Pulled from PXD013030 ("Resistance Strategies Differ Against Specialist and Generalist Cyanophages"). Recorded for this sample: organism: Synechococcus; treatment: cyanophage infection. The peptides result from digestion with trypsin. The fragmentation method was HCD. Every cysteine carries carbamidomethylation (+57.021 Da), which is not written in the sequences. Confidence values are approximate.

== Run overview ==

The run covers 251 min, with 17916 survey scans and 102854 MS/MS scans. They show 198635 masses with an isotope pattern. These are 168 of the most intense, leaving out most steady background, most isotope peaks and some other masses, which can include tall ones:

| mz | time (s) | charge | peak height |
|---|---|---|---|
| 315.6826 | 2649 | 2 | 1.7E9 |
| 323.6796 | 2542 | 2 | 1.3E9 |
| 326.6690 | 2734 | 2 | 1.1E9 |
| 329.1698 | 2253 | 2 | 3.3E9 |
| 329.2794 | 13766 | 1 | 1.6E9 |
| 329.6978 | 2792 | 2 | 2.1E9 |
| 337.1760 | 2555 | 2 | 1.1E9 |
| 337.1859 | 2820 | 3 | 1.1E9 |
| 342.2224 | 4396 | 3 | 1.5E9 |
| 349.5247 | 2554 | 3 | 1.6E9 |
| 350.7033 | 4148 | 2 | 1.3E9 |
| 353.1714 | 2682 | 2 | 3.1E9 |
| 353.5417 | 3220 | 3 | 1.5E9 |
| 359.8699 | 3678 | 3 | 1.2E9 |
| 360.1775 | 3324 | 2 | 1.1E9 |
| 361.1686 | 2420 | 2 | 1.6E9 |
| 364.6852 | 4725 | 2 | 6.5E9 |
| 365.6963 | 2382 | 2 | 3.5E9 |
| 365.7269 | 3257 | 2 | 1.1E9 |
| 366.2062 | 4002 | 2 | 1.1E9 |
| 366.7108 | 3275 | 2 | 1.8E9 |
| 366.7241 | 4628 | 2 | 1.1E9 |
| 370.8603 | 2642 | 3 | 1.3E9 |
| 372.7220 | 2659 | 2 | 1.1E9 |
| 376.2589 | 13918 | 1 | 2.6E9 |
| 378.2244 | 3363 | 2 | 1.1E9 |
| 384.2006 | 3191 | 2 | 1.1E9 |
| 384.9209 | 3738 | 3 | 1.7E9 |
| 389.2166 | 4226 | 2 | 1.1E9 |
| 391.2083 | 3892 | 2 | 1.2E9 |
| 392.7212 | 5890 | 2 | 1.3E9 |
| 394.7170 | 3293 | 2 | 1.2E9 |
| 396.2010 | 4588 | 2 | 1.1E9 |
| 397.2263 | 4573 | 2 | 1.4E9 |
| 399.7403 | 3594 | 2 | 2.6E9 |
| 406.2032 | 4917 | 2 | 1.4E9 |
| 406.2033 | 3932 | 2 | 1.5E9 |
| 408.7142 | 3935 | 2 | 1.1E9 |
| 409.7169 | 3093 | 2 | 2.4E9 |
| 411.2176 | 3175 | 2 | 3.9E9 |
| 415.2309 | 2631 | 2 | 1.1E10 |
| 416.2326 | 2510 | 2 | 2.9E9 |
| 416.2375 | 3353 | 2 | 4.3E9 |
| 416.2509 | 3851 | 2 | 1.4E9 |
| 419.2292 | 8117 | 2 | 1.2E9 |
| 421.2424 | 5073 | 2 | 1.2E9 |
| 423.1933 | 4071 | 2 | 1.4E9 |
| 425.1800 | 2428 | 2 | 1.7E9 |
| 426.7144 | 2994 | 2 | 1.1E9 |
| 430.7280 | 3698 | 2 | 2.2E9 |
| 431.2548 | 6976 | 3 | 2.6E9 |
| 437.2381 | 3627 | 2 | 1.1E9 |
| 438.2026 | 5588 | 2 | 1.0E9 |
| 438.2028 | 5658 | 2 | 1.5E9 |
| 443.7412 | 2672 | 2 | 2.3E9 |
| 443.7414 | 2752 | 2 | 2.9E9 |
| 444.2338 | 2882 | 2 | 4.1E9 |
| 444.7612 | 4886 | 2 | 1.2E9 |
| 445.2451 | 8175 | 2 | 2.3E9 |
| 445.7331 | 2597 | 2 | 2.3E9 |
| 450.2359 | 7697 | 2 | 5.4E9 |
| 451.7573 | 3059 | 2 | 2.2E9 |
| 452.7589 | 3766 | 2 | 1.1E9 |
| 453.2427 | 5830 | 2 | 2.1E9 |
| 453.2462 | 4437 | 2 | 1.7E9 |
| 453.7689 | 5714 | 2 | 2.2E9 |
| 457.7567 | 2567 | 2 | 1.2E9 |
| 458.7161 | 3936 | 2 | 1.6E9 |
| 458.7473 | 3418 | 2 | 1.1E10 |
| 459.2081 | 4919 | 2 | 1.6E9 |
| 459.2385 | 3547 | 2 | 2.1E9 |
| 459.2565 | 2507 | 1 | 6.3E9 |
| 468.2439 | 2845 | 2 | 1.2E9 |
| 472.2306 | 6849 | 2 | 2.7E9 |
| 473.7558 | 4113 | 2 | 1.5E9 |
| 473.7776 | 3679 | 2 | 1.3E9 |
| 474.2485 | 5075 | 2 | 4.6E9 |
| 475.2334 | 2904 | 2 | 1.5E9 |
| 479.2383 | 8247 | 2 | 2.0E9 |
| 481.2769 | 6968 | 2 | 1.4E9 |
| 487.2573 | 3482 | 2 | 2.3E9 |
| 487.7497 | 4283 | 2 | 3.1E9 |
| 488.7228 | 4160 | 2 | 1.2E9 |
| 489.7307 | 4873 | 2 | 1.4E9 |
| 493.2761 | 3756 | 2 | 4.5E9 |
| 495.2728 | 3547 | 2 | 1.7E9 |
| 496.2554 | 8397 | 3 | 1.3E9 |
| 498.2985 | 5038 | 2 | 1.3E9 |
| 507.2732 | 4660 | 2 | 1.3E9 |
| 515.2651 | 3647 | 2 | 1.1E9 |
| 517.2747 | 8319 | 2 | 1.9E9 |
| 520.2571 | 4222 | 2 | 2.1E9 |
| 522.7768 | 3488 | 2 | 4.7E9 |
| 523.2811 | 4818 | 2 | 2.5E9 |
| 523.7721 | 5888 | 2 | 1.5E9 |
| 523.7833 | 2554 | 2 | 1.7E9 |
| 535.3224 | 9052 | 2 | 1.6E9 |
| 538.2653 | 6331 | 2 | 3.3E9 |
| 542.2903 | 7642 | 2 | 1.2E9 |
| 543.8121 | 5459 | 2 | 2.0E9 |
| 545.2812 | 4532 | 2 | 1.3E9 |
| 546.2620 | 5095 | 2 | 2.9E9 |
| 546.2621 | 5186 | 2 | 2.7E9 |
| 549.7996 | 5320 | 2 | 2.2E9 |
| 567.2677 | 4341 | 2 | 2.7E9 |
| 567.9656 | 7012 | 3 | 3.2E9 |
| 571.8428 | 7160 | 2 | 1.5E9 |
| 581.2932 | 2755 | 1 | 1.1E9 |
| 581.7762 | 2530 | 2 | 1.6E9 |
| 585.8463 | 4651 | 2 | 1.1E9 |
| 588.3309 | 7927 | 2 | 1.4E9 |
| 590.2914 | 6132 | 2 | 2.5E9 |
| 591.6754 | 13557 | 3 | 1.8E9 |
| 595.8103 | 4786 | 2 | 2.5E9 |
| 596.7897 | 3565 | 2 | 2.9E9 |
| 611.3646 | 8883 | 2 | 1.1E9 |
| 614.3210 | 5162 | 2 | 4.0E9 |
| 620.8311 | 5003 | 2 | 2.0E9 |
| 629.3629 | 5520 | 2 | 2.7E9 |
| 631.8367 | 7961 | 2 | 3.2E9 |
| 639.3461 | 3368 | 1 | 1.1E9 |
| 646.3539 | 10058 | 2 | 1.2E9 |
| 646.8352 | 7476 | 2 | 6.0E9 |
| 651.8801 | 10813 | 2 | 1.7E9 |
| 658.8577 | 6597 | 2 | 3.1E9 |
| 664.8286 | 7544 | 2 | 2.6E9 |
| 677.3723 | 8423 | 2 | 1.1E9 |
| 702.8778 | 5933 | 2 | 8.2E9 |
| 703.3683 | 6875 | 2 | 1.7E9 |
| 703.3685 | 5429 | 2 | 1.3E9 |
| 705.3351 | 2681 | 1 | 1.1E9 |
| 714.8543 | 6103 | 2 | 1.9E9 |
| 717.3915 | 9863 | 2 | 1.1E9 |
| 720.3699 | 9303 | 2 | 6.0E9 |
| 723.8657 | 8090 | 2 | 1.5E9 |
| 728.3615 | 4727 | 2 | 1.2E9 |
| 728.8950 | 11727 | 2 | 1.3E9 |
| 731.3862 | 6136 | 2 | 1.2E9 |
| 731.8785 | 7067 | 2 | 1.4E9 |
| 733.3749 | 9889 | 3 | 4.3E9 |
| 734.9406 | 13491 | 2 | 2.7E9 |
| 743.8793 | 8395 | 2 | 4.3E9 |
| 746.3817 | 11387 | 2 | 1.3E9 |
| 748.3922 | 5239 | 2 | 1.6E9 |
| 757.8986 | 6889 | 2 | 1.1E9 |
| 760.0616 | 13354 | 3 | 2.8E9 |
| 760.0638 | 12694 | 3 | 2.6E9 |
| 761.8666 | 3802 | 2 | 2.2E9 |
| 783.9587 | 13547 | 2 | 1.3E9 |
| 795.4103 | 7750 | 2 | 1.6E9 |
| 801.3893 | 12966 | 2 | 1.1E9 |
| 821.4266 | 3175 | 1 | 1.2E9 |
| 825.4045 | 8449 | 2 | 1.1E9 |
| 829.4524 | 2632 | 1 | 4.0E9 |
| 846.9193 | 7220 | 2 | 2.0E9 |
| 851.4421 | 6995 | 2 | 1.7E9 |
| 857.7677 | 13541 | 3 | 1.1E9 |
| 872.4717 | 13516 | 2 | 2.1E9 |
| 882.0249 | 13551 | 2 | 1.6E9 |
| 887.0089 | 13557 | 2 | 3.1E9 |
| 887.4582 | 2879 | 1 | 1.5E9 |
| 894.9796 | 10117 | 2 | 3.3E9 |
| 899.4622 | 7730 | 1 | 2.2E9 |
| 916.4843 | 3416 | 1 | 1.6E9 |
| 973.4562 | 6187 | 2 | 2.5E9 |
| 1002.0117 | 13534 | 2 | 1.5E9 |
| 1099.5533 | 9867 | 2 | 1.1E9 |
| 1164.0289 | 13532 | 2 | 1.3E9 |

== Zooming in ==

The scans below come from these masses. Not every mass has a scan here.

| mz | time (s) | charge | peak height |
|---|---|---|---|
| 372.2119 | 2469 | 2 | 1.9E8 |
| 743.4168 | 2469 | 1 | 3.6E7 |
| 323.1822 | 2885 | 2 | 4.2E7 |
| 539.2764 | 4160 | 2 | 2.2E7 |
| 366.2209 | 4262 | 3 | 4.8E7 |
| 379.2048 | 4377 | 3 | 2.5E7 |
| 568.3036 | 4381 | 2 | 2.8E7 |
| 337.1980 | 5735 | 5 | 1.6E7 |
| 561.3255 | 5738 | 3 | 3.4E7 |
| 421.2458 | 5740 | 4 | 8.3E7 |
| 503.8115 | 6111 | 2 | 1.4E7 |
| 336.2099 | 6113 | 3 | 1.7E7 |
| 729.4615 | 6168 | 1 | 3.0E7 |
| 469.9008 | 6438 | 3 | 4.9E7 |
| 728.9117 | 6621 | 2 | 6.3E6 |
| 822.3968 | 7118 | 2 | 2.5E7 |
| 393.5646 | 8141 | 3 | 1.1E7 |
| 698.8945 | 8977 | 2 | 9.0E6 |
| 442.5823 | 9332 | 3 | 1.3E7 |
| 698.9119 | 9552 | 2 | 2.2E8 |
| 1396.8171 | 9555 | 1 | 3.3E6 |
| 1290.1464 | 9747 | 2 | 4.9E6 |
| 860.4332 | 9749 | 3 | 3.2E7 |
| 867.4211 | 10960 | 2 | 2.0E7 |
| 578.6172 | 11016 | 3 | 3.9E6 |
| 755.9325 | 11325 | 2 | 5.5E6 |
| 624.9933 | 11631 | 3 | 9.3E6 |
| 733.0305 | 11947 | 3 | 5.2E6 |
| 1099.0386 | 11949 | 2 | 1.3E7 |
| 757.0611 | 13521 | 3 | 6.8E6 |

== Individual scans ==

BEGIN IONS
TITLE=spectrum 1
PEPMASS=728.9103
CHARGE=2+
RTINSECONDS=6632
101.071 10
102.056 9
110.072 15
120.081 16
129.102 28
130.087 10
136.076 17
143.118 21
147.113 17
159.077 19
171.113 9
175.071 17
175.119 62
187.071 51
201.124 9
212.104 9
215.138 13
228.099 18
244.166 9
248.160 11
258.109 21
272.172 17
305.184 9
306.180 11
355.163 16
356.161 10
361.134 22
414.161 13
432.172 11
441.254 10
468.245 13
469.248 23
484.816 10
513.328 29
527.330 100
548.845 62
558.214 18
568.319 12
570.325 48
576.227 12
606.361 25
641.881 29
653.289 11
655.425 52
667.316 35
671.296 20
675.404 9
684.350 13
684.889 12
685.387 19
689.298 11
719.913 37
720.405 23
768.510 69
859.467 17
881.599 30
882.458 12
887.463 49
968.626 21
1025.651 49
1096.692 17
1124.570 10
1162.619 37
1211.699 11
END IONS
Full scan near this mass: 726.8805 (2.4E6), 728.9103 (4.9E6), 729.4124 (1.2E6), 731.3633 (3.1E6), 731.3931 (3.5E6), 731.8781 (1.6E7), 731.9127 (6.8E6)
Fragment ions:
ion	m/z
y1 +R	175.12
y5	527.33
y6 +K	655.43
y7 +L	768.51
y8 +L	881.60
y9 +S	968.63
y9^2	484.82
y10 +G	1025.65
y10^2	513.33
y11 +A	1096.69
y11^2	548.85
y12 +D	1211.70
y12^2	606.36
y13^2 +A	641.88
y14^2 +S	685.39
b2 +SS	175.07
b4 +AD	361.13
b5 +A	432.17
b7 +GS	576.23
b3-H2O	228.10
b5-H2O	414.16
b7-H2O	558.21
b8-H2O	671.30
p-H2O^2	719.91
p-NH3^2	720.41
SA internal	159.08
AD internal	187.07
SL internal	201.12
ADA internal	258.11
Peptide: SSADAGSLLKPALAR [confident, 99%]

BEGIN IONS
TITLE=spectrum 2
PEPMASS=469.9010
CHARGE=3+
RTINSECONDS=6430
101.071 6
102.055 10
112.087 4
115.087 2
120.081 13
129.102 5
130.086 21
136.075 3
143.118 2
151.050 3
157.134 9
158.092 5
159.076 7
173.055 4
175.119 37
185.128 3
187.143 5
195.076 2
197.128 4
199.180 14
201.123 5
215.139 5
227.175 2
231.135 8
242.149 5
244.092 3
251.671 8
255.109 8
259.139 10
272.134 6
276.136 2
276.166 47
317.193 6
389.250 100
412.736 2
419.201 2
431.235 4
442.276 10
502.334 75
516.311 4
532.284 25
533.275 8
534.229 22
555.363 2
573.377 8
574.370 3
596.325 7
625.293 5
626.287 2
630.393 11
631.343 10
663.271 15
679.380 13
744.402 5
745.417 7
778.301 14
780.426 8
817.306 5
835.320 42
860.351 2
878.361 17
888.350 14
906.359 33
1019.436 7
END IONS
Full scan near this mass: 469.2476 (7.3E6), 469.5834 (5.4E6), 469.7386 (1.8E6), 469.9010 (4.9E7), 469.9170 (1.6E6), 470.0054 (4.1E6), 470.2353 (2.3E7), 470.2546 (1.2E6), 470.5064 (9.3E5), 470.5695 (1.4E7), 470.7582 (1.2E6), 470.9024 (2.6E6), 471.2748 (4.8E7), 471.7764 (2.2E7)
Fragment ions: no assignments
Peptide: no peptide assigned

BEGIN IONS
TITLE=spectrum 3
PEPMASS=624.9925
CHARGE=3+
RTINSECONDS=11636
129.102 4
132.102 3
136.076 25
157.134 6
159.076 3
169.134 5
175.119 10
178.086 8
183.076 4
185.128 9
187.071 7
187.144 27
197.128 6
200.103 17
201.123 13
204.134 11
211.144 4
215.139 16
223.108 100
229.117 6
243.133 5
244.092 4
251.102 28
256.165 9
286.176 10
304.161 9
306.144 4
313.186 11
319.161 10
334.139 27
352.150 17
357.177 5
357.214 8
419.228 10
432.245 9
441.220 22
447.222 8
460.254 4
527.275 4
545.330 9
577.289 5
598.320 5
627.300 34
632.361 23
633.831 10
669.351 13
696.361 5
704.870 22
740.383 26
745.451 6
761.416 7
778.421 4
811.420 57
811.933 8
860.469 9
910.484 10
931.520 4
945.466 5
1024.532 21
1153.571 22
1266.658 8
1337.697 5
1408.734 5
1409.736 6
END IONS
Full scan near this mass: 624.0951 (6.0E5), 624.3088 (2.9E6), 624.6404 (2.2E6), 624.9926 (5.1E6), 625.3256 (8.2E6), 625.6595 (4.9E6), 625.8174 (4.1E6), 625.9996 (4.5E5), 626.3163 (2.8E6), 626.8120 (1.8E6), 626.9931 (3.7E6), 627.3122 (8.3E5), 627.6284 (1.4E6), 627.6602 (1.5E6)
Fragment ions: no assignments
Peptide: none found

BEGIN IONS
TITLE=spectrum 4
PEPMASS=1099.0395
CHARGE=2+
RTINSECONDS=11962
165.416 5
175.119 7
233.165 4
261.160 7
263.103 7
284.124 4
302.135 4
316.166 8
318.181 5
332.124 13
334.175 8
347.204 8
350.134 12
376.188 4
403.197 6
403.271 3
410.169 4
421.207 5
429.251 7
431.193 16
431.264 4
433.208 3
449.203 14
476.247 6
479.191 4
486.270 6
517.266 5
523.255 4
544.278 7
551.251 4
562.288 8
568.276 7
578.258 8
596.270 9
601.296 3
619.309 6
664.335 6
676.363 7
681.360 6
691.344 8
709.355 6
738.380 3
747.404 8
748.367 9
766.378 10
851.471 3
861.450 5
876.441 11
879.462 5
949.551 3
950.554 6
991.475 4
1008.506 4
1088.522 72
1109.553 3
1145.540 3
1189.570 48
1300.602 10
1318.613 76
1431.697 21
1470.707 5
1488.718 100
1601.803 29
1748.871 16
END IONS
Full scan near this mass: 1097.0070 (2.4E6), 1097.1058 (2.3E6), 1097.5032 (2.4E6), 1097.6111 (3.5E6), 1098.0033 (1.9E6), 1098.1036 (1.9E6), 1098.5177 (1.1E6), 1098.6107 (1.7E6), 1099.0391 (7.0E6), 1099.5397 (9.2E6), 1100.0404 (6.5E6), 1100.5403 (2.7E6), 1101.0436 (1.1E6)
Fragment ions:
ion	m/z
y1 +R	175.12
y3 +TA	347.20
y4 +E	476.25
y6 +SL	676.36
y7 +A	747.40
y8 +E	876.44
y9 +D	991.48
y10 +P	1088.52
y11 +T	1189.57
y12 +E	1318.61
y13 +I	1431.70
y14 +G	1488.72
y15 +L	1601.80
y16 +F	1748.87
b2 +FD	263.10
b3 +S	350.13
b4 +V	449.20
b5 +F	596.27
b6 +L	709.36
b7 +G	766.38
b8 +I	879.46
b9 +E	1008.51
b10 +T	1109.55
y12-H2O	1300.60
y14-H2O	1470.71
b3-H2O	332.12
b4-H2O	431.19
b5-H2O	578.26
b6-H2O	691.34
b7-H2O	748.37
b8-H2O	861.45
a4	421.21
a5	568.28
a6	681.36
a7	738.38
a8	851.47
FL-CO internal	233.17
FL internal	261.16
DSV-H2O internal	284.12
DSV internal	302.14
SVF-H2O internal	316.17
FLG internal	318.18
SVF internal	334.18
FLGI internal	431.26
Peptide: FDSVFLGIETPDEASLETAR [confident, 99%]

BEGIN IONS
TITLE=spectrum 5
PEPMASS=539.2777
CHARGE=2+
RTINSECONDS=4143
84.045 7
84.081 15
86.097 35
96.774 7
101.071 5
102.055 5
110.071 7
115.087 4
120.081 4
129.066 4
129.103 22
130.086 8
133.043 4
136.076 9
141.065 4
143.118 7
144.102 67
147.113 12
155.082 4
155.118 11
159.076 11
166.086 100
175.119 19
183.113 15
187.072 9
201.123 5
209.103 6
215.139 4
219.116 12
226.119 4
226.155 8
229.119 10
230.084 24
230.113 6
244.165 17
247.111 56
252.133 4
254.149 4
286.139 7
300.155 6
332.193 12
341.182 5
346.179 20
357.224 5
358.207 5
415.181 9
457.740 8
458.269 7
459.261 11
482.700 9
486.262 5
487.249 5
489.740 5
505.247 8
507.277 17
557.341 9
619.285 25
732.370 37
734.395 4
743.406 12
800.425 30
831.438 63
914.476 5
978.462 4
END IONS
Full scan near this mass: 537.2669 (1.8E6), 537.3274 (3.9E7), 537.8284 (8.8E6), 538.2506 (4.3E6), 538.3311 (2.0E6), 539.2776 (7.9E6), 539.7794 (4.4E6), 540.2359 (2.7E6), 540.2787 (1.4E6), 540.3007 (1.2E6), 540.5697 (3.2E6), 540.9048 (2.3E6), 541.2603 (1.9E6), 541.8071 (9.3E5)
Fragment ions:
ion	m/z
y1 +K	147.11
y2 +P	244.17
y3 +N	358.21
y6 +ICT	732.37
y7 +V	831.44
y8^2 +M(+15.99)	489.74
b2 +VM(+15.99)	247.11
b3 +V	346.18
b4 +I	459.26
y1-H2O	129.10
y1-NH3	130.09
y2-H2O	226.16
y3-NH3	341.18
y8-CH4SO	914.48
y8-CH4SO^2	457.74
b2-CH4SO	183.11
a2	219.12
p-CH4SO^2	507.28
immonium K-NH3	84.08
immonium L/I	86.10
immonium C(cam)	133.04
Peptide: VM(+15.99)VICTNPK [confident, 99%]

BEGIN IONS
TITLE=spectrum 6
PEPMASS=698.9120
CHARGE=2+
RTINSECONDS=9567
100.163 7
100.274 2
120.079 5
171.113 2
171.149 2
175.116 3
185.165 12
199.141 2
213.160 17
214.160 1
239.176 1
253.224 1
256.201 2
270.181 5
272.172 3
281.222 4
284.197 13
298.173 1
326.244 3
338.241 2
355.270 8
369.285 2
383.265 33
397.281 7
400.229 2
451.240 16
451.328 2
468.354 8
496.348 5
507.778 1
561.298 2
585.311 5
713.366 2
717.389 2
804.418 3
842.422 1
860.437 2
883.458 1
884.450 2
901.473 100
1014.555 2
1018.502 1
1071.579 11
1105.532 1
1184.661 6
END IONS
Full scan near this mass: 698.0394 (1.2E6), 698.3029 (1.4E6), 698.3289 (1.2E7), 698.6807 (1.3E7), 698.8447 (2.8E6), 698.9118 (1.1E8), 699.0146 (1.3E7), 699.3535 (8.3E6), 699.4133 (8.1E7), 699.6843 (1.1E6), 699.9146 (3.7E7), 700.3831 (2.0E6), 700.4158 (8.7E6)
Fragment ions:
ion	m/z
y1 +R	175.12
y5	561.30
y7 +GV	717.39
y8 +S	804.42
y9 +P	901.47
y9^2	451.24
y10 +I	1014.56
y10^2	507.78
y11 +G	1071.58
y12 +I	1184.66
b2 +LV	213.16
b3 +I	326.24
b4 +G	383.27
b5 +I	496.35
y9-H2O	883.46
y9-NH3	884.45
a2	185.17
a4	355.27
a5	468.35
IG internal	171.11
VIG internal	270.18
IGI internal	284.20
IPS internal	298.17
Peptide: LVIGIPSGVTGVER [confident, 99%]

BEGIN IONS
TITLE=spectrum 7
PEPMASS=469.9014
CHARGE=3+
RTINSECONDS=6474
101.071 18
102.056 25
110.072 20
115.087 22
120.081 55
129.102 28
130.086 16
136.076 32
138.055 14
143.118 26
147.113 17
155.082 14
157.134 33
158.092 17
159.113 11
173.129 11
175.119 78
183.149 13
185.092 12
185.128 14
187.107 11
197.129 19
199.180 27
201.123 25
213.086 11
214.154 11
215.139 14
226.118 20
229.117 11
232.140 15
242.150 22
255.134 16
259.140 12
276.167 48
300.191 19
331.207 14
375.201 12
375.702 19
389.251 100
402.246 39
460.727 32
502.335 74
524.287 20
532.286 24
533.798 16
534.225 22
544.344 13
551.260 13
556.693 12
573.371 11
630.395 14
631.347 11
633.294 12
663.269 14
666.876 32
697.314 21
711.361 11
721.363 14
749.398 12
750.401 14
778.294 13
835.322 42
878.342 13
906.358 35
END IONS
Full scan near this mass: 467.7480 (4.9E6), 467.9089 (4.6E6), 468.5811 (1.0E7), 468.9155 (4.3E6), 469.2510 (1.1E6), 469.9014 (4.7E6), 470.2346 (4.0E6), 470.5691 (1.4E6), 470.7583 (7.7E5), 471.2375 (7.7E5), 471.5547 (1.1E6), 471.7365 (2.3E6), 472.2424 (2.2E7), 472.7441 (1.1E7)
Fragment ions: no assignments
Peptide: unassigned

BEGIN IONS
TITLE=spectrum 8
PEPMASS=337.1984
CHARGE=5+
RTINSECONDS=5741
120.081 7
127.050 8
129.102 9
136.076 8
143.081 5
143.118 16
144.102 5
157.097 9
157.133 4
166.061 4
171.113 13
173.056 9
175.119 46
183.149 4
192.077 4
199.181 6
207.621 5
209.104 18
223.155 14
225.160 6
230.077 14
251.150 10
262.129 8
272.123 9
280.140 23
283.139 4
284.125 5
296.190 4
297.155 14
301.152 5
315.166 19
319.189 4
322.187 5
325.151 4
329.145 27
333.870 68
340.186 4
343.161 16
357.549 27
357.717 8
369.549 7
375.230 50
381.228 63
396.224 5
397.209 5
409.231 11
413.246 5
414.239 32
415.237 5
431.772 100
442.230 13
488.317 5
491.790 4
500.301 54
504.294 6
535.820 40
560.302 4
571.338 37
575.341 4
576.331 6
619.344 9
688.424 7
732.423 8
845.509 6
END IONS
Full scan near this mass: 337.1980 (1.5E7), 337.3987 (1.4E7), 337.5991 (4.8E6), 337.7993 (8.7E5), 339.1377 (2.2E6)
Fragment ions:
ion	m/z
y1 +R	175.12
y3 +PH	409.23
y6^2 +IAR	375.23
y7^2 +I	431.77
y8^2 +H	500.30
y8^3	333.87
y9^2 +A	535.82
y9^3	357.55
y10^2 +A	571.34
y10^3	381.23
b2 +VG	157.10
b3 +D	272.12
b4 +G	329.15
b5 +L	442.23
y5-NH3	619.34
y6-NH3	732.42
y7-NH3	845.51
y8-NH3^2	491.79
a2	129.10
a4	301.15
AA internal	143.08
GL-CO internal	143.12
GL internal	171.11
GD internal	173.06
AH internal	209.10
HI-CO internal	223.16
GDG internal	230.08
HI internal	251.15
AAH internal	280.14
AHI internal	322.19
GDGL internal	343.16
Peptide: VGDGLVAAHIIARPHR [confident, 99%]

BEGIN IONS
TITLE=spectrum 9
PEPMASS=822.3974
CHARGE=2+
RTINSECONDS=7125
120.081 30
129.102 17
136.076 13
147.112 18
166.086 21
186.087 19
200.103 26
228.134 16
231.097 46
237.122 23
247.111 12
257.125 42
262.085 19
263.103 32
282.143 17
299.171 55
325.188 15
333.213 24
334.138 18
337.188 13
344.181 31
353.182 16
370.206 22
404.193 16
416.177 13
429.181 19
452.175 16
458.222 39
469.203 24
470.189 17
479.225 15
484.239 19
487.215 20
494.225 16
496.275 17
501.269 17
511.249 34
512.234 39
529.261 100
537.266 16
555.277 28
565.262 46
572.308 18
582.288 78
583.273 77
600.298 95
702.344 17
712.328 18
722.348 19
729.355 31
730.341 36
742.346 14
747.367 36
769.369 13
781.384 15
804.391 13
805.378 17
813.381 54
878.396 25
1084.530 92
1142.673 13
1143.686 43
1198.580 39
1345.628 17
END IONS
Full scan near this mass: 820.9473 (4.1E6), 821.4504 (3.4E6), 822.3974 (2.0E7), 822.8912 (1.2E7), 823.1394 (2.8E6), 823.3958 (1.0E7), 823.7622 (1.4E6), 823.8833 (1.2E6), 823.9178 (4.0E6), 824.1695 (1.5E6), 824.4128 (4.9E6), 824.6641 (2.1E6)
Fragment ions: no assignments
Peptide: no confident match

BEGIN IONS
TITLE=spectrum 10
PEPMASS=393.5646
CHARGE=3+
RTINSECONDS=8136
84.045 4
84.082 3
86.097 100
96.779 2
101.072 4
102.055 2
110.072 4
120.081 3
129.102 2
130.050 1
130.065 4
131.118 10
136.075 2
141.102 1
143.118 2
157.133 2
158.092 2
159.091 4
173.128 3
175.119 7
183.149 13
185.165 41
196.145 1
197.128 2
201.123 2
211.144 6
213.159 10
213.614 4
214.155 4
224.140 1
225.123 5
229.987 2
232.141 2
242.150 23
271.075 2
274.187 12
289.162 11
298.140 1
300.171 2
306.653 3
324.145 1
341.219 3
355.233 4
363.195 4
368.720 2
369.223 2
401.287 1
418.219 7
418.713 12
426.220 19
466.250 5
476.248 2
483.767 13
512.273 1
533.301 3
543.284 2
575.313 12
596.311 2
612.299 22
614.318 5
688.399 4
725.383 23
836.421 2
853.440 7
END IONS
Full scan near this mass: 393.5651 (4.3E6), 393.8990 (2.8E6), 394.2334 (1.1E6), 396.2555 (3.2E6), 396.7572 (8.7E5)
Fragment ions:
ion	m/z
y1 +R	175.12
y2 +G	232.14
y3 +G	289.16
y4 +H	426.22
y4^2	213.61
y5 +W	612.30
y5^2	306.65
y6 +I	725.38
y6^2	363.20
y7 +Q	853.44
y8^2 +L	483.77
y9^2 +V	533.30
b2 +IV	213.16
y1-NH3	158.09
y5-NH3^2	298.14
y7-NH3	836.42
y7-NH3^2	418.71
a2	185.17
LQ-CO internal	214.16
LQ internal	242.15
IW internal	300.17
WH internal	324.15
VLQ internal	341.22
LQI internal	355.23
immonium Q-NH3	84.05
immonium L/I	86.10
immonium Q	101.07
immonium H	110.07
immonium W	159.09
Peptide: IVLQIWHGGR [confident, 99%]

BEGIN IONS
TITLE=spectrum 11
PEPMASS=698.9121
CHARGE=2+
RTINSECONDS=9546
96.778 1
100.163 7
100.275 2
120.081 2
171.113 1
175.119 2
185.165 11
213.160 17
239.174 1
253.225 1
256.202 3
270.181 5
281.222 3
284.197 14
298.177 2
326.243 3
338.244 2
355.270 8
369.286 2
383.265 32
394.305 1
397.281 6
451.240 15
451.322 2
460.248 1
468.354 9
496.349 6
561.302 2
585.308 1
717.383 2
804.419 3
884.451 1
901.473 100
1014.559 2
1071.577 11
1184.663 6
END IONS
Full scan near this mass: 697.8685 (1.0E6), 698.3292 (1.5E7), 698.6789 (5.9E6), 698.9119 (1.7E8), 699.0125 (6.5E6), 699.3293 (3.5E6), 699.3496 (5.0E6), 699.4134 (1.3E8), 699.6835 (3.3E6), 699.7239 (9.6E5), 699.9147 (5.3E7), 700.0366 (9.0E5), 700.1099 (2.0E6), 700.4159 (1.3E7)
Same precursor as scan 6 and at about the same time. The peaks in common include scan 6's y5, y7, y8, y9, y9^2, y10, y11 and y12.
Fragment ions:
ion	m/z
y1 +R	175.12
y4 +GVE	460.25
y5 +T	561.30
y7 +GV	717.38
y8 +S	804.42
y9 +P	901.47
y9^2	451.24
y10 +I	1014.56
y11 +G	1071.58
y12 +I	1184.66
b2 +LV	213.16
b3 +I	326.24
b4 +G	383.27
b5 +I	496.35
y9-NH3	884.45
a2	185.17
a4	355.27
a5	468.35
IG internal	171.11
VIG internal	270.18
IGI internal	284.20
IPS internal	298.18
Peptide: LVIGIPSGVTGVER [confident, 99%]

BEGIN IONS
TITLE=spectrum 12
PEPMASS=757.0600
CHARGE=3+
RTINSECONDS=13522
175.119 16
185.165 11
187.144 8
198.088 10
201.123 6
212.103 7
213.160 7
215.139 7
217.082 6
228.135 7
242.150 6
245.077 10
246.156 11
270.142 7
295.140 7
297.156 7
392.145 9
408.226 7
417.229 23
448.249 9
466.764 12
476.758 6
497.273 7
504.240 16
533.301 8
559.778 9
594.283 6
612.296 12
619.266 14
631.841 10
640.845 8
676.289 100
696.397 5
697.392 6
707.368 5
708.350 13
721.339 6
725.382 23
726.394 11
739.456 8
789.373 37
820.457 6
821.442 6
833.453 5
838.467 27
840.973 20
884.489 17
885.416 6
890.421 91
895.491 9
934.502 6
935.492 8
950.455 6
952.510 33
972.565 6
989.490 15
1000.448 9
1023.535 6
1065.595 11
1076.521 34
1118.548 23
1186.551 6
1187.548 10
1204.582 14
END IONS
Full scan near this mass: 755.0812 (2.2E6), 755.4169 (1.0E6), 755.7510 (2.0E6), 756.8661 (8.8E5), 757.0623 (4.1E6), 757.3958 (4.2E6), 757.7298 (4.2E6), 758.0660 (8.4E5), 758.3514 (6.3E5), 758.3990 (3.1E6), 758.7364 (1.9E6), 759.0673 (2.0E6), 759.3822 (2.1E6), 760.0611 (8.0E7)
Fragment ions: no assignments
Peptide: unidentified

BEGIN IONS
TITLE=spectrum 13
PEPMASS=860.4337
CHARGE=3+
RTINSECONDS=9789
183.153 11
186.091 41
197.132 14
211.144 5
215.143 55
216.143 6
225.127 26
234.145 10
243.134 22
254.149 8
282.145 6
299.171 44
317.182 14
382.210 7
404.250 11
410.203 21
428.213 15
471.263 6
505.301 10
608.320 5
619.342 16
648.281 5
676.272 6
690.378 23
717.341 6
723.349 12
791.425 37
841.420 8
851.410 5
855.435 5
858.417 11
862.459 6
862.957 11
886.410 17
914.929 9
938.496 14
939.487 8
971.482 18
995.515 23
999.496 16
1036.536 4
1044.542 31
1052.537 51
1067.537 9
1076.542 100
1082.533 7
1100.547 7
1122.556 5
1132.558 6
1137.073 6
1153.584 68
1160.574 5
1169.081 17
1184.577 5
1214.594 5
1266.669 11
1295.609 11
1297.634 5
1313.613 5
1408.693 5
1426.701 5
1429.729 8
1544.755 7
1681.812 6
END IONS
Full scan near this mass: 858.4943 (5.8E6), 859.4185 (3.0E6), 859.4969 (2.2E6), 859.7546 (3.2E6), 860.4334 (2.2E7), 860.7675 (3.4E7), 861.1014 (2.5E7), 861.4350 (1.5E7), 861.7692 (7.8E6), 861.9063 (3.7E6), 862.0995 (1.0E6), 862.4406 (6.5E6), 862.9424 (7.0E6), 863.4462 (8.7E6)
Fragment ions:
ion	m/z
y2 +SK	234.15
y4 +GL	404.25
y5 +T	505.30
y6 +N	619.34
y7 +A	690.38
y8 +T	791.43
y9 +F	938.50
y10 +G	995.52
y11 +G	1052.54
y12 +T	1153.58
y13 +I	1266.67
y14 +Y	1429.73
y15 +D	1544.76
y16 +H	1681.81
y16^2	841.42
y17^2 +M(+15.99)	914.93
y20^2 +PII	1076.54
y22^2 +GQ	1169.08
b2 +EL	243.13
b4 +GQ	428.21
b11	1313.61
b12 +I	1426.70
y20-CH4SO^2	1044.54
y20-H2O^2	1067.54
y22-CH4SO^2	1137.07
y22-NH3^2	1160.57
b3-H2O	282.15
b4-H2O	410.20
b11-H2O	1295.61
b12-H2O	1408.69
PI internal	211.14
LGQ internal	299.17
PIIM(+15.99) internal	471.26
PIIM(+15.99)H internal	608.32
PIIM(+15.99)HD internal	723.35
Peptide: ELGQPIIM(+15.99)HDYITGGFTANTGLSK [confident, 99%]

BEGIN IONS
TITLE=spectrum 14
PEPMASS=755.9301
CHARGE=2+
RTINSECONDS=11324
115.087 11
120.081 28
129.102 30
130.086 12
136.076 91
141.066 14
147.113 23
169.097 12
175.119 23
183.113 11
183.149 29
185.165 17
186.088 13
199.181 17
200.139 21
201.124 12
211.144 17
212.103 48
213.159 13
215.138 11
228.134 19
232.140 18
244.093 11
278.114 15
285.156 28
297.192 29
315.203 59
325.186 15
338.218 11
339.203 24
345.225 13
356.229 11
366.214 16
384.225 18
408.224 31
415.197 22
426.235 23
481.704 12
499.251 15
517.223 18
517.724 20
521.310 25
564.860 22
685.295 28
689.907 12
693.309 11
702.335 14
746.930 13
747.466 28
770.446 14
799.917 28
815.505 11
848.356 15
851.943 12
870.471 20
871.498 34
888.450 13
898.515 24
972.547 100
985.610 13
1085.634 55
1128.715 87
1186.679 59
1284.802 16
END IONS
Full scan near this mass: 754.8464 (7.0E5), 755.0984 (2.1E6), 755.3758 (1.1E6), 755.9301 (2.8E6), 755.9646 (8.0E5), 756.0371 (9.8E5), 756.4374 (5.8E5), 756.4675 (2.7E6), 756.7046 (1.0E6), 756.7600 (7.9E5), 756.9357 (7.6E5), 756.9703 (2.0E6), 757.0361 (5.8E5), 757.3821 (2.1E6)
Fragment ions:
ion	m/z
y1 +R	175.12
y2 +G	232.14
y3 +L	345.23
y8	871.50
y9 +T	972.55
y10 +I	1085.63
y11 +T	1186.68
b3 +GGP	212.10
b4 +L	325.19
b5 +T	426.24
y13-H2O^2	689.91
b5-H2O	408.22
b6-H2O	521.31
a4	297.19
p-H2O^2	746.93
Peptide: GGPLTITDANLLLGR [probable, 95%]

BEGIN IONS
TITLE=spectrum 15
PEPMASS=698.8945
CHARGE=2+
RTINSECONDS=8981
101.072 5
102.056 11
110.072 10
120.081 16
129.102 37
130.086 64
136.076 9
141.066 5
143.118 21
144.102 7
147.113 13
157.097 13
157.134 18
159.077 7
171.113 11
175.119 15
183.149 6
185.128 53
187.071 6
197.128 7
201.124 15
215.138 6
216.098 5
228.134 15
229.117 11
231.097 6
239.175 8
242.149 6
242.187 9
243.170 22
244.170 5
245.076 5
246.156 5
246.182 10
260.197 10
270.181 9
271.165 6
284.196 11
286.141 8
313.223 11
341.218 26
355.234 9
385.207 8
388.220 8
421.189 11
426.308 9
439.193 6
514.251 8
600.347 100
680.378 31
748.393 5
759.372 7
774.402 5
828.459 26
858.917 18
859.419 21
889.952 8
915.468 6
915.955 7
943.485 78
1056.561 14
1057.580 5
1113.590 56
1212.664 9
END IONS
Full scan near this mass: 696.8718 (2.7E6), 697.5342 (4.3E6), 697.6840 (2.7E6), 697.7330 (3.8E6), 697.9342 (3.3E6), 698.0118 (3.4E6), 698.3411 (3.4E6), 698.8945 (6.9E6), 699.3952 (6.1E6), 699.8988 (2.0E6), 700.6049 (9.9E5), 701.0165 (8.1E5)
Fragment ions:
ion	m/z
y1 +R	175.12
y2 +A	246.16
y6	600.35
y8 +EV	828.46
y9 +N(+0.98)	943.49
y10 +I	1056.56
y11 +G	1113.59
y12 +V	1212.66
b2 +LA	185.13
b3 +V	284.20
b4 +G	341.22
a2	157.13
a4	313.22
VG-CO internal	129.10
AV-CO internal	143.12
VG internal	157.10
AV internal	171.11
VP internal	197.13
IN(+0.98)-CO internal	201.12
AVG internal	228.13
IN(+0.98) internal	229.12
GLA internal	242.15
N(+0.98)E internal	245.08
VGI internal	270.18
GIN(+0.98) internal	286.14
VGIN(+0.98) internal	385.21
immonium E	102.06
Peptide: LAVGIN(+0.98)EVPSGLAR [confident, 99%]

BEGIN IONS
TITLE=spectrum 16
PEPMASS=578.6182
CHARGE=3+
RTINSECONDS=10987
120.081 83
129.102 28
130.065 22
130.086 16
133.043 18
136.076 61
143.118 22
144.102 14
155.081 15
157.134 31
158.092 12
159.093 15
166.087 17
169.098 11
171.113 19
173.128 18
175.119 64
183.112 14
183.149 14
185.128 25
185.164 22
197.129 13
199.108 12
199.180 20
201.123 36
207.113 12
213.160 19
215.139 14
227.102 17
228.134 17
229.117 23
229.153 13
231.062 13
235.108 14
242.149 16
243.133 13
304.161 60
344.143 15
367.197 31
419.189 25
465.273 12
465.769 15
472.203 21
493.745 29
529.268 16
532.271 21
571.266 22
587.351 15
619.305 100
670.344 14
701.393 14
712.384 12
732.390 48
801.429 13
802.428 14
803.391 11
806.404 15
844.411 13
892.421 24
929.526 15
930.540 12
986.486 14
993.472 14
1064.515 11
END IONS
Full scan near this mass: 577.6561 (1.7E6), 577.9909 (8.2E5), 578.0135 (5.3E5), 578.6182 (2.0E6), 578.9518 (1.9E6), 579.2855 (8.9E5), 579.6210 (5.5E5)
Fragment ions:
ion	m/z
y1 +R	175.12
y2 +E	304.16
y3 +D	419.19
y4 +L	532.27
y5 +S	619.31
y6 +L	732.39
y7 +C	892.42
y8 +T	993.47
y9 +A	1064.52
b2 +DD	231.06
b3 +I	344.14
b4 +Q	472.20
b5 +V	571.27
b6 +V	670.34
y1-NH3	158.09
immonium C(cam)	133.04
Peptide: DDIQVVATCLSLDER [possible, 60%] / DDLQVVATCLSLDER [possible, 40%]
The sequence fits with Ile and with Leu.

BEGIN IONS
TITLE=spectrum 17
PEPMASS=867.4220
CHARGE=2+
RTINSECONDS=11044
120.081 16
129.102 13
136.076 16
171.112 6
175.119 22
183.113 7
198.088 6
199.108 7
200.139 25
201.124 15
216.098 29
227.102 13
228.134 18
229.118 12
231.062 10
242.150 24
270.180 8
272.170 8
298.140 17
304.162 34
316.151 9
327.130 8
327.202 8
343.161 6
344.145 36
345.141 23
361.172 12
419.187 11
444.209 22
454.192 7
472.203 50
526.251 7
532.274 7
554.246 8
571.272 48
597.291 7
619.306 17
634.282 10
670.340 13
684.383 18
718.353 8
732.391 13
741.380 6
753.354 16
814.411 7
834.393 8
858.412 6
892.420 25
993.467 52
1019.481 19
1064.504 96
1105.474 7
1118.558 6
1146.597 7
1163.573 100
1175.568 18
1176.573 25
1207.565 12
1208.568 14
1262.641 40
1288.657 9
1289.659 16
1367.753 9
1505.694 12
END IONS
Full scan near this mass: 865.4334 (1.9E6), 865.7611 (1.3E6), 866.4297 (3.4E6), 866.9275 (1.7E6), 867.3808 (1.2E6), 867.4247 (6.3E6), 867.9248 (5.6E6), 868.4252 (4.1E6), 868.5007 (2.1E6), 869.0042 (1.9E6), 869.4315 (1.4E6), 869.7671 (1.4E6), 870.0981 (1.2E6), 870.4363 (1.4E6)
Fragment ions:
ion	m/z
y1 +R	175.12
y2 +E	304.16
y3 +D	419.19
y4 +L	532.27
y5 +S	619.31
y6 +L	732.39
y7 +C	892.42
y8 +T	993.47
y9 +A	1064.50
y10 +V	1163.57
y11 +V	1262.64
b2 +DD	231.06
b3 +I	344.15
b4 +Q	472.20
b5 +V	571.27
b6 +V	670.34
b7 +A	741.38
b4-H2O	454.19
b5-NH3	554.25
a3	316.15
a4	444.21
p-H2O^2	858.41
VA internal	171.11
LS-H2O internal	183.11
QV-CO internal	200.14
LS internal	201.12
QV internal	228.13
DI internal	229.12
IQ internal	242.15
VVA internal	270.18
QVV internal	327.20
Peptide: DDIQVVATCLSLDER [possible, 60%] / DDLQVVATCLSLDER [possible, 40%]
The sequence fits with Ile and with Leu.

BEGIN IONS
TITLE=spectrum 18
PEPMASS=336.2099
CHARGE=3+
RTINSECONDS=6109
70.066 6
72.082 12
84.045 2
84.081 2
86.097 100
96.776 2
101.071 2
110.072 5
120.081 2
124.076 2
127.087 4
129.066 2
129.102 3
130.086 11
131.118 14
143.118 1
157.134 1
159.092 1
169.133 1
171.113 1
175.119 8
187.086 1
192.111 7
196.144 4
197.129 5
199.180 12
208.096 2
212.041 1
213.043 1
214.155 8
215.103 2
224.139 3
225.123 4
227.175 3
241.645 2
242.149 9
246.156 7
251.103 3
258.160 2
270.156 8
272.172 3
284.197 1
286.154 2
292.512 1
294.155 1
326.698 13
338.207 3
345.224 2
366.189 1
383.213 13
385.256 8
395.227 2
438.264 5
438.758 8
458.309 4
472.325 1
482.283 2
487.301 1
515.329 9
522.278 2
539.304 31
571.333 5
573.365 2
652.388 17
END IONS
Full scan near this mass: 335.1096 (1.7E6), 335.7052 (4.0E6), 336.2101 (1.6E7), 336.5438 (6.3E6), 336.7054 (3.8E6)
Fragment ions:
ion	m/z
y1 +R	175.12
y2 +A	246.16
y3 +H	383.21
y3^2	192.11
y4 +V	482.28
y4^2	241.65
y5 +G	539.30
y5^2	270.16
y6 +L	652.39
y6^2	326.70
b2 +LQ	242.15
y3-NH3	366.19
y5-NH3	522.28
y8-NH3^2	438.76
b2-H2O	224.14
b2-NH3	225.12
b3-NH3	338.21
a2	214.16
LG-CO internal	143.12
LG internal	171.11
IL-CO internal	199.18
IL internal	227.18
ILG internal	284.20
GVH internal	294.16
immonium V	72.08
immonium Q-NH3	84.05
immonium L/I	86.10
immonium Q	101.07
immonium H	110.07
Peptide: LQILGVHAR [confident, 99%]

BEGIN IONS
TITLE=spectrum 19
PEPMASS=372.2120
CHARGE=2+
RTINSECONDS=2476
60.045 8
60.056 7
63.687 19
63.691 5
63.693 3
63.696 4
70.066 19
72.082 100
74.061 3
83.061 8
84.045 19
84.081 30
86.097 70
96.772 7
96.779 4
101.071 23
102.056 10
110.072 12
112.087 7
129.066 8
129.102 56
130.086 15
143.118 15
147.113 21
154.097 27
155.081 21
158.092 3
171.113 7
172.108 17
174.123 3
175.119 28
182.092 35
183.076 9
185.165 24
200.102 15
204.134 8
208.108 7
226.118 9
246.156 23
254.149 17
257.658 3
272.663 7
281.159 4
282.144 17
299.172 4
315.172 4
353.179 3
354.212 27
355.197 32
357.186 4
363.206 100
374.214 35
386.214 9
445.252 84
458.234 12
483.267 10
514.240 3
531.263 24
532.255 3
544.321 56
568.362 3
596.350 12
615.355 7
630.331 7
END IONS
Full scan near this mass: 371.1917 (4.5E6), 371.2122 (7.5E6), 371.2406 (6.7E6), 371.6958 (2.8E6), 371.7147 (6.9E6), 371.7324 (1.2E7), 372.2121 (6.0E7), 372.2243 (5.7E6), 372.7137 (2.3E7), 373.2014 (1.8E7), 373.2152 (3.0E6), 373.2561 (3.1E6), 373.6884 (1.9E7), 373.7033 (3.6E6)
Fragment ions:
ion	m/z
y1 +R	175.12
y2 +A	246.16
y3 +Q	374.21
y4 +A	445.25
y5 +V	544.32
y5^2	272.66
y6 +A	615.36
b2 +QA	200.10
b3 +V	299.17
y1-NH3	158.09
y3-NH3	357.19
b2-H2O	182.09
b2-NH3	183.08
b3-H2O	281.16
b3-NH3	282.14
b4-NH3	353.18
a1	101.07
a2	172.11
p-H2O^2	363.21
AV-CO internal	143.12
AV internal	171.11
immonium V	72.08
immonium Q-NH3	84.05
immonium R-NH3	112.09
Peptide: QAVAQAR [confident, 99%]

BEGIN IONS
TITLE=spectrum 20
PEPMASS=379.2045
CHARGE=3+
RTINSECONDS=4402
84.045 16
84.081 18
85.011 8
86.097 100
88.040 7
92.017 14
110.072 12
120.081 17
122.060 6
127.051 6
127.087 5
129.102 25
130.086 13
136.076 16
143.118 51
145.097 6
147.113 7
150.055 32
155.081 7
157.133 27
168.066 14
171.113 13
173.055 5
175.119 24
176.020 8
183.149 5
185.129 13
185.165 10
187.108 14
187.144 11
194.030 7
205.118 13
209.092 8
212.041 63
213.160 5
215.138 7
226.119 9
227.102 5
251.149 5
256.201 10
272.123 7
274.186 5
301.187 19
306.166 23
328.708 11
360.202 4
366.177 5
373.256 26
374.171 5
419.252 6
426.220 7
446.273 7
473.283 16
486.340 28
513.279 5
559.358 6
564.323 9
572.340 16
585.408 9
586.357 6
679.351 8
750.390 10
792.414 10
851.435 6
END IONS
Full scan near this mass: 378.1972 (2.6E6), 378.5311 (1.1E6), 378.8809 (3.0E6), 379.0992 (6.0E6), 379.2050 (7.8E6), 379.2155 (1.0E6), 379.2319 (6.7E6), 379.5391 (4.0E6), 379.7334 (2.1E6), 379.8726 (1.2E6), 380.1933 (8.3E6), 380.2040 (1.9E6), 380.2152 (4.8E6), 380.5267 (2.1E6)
Fragment ions:
ion	m/z
y1 +R	175.12
y4 +ELF	564.32
y5 +D	679.35
y6 +L	792.41
b2 +LT	215.14
a2	187.14
immonium E-H2O	84.05
immonium L/I	86.10
immonium D	88.04
immonium F	120.08
Peptide: LTELDELFR [probable, 95%]

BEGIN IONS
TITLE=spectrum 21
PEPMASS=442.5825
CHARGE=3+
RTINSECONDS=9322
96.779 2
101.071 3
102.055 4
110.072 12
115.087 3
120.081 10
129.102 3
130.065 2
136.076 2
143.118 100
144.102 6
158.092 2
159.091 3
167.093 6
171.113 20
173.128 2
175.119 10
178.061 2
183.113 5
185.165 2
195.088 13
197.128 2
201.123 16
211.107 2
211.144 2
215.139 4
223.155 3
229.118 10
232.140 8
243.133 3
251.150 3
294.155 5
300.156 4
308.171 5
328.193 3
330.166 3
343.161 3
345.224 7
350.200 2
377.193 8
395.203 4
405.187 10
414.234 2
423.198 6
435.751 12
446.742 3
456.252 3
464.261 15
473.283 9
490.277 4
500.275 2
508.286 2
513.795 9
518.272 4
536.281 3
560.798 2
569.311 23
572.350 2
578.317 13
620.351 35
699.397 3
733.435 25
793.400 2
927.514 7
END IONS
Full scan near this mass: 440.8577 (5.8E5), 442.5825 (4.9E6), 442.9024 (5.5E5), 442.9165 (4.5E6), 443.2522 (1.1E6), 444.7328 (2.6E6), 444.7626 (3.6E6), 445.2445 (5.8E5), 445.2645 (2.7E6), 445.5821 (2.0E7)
Fragment ions:
ion	m/z
y1 +R	175.12
y2 +G	232.14
y3 +L	345.22
y4 +Q	473.28
y5 +F	620.35
y6 +I	733.44
y7^2 +H	435.75
y8 +G	927.51
y8^2	464.26
y9^2 +V	513.80
y10^2 +E	578.32
b2 +GI	171.11
b3 +E	300.16
y1-NH3	158.09
y10-H2O^2	569.31
a2	143.12
GH-CO internal	167.09
GH internal	195.09
EV-CO internal	201.12
EV-H2O internal	211.11
IE-CO internal	215.14
HI-CO internal	223.16
EV internal	229.12
IE internal	243.13
HI internal	251.15
VGH internal	294.16
GHI internal	308.17
EVGH internal	423.20
immonium Q	101.07
immonium E	102.06
immonium H	110.07
immonium F	120.08
Peptide: GIEVGHIFQLGR [confident, 99%]

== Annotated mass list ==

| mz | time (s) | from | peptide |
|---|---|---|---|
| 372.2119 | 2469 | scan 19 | QAVAQAR |
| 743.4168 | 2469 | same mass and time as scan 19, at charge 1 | QAVAQAR |
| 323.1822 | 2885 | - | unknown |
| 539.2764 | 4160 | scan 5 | VM(+15.99)VICTNPK |
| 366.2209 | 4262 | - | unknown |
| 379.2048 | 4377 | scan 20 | LTELDELFR |
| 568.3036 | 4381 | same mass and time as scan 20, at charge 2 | LTELDELFR |
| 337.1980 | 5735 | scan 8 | VGDGLVAAHIIARPHR |
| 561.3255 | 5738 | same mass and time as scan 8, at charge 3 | VGDGLVAAHIIARPHR |
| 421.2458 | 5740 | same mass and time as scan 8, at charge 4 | VGDGLVAAHIIARPHR |
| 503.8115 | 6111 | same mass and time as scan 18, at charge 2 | LQILGVHAR |
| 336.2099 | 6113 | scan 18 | LQILGVHAR |
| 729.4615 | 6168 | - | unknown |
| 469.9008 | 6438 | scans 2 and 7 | unknown |
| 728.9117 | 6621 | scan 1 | SSADAGSLLKPALAR |
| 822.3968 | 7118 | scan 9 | unknown |
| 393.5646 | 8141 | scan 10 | IVLQIWHGGR |
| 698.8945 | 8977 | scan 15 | LAVGIN(+0.98)EVPSGLAR |
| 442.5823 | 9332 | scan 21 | GIEVGHIFQLGR |
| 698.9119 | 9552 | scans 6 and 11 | LVIGIPSGVTGVER |
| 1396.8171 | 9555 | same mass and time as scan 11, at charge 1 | LVIGIPSGVTGVER |
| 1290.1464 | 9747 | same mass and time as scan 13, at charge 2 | ELGQPIIM(+15.99)HDYITGGFTANTGLSK |
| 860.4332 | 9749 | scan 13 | ELGQPIIM(+15.99)HDYITGGFTANTGLSK |
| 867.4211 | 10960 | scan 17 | DDIQVVATCLSLDER (I or L uncertain) |
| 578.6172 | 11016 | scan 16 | DDIQVVATCLSLDER (I or L uncertain) |
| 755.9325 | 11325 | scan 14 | GGPLTITDANLLLGR |
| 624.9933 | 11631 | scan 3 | unknown |
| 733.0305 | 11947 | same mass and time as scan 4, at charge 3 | FDSVFLGIETPDEASLETAR |
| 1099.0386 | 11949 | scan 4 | FDSVFLGIETPDEASLETAR |
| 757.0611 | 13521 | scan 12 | unknown |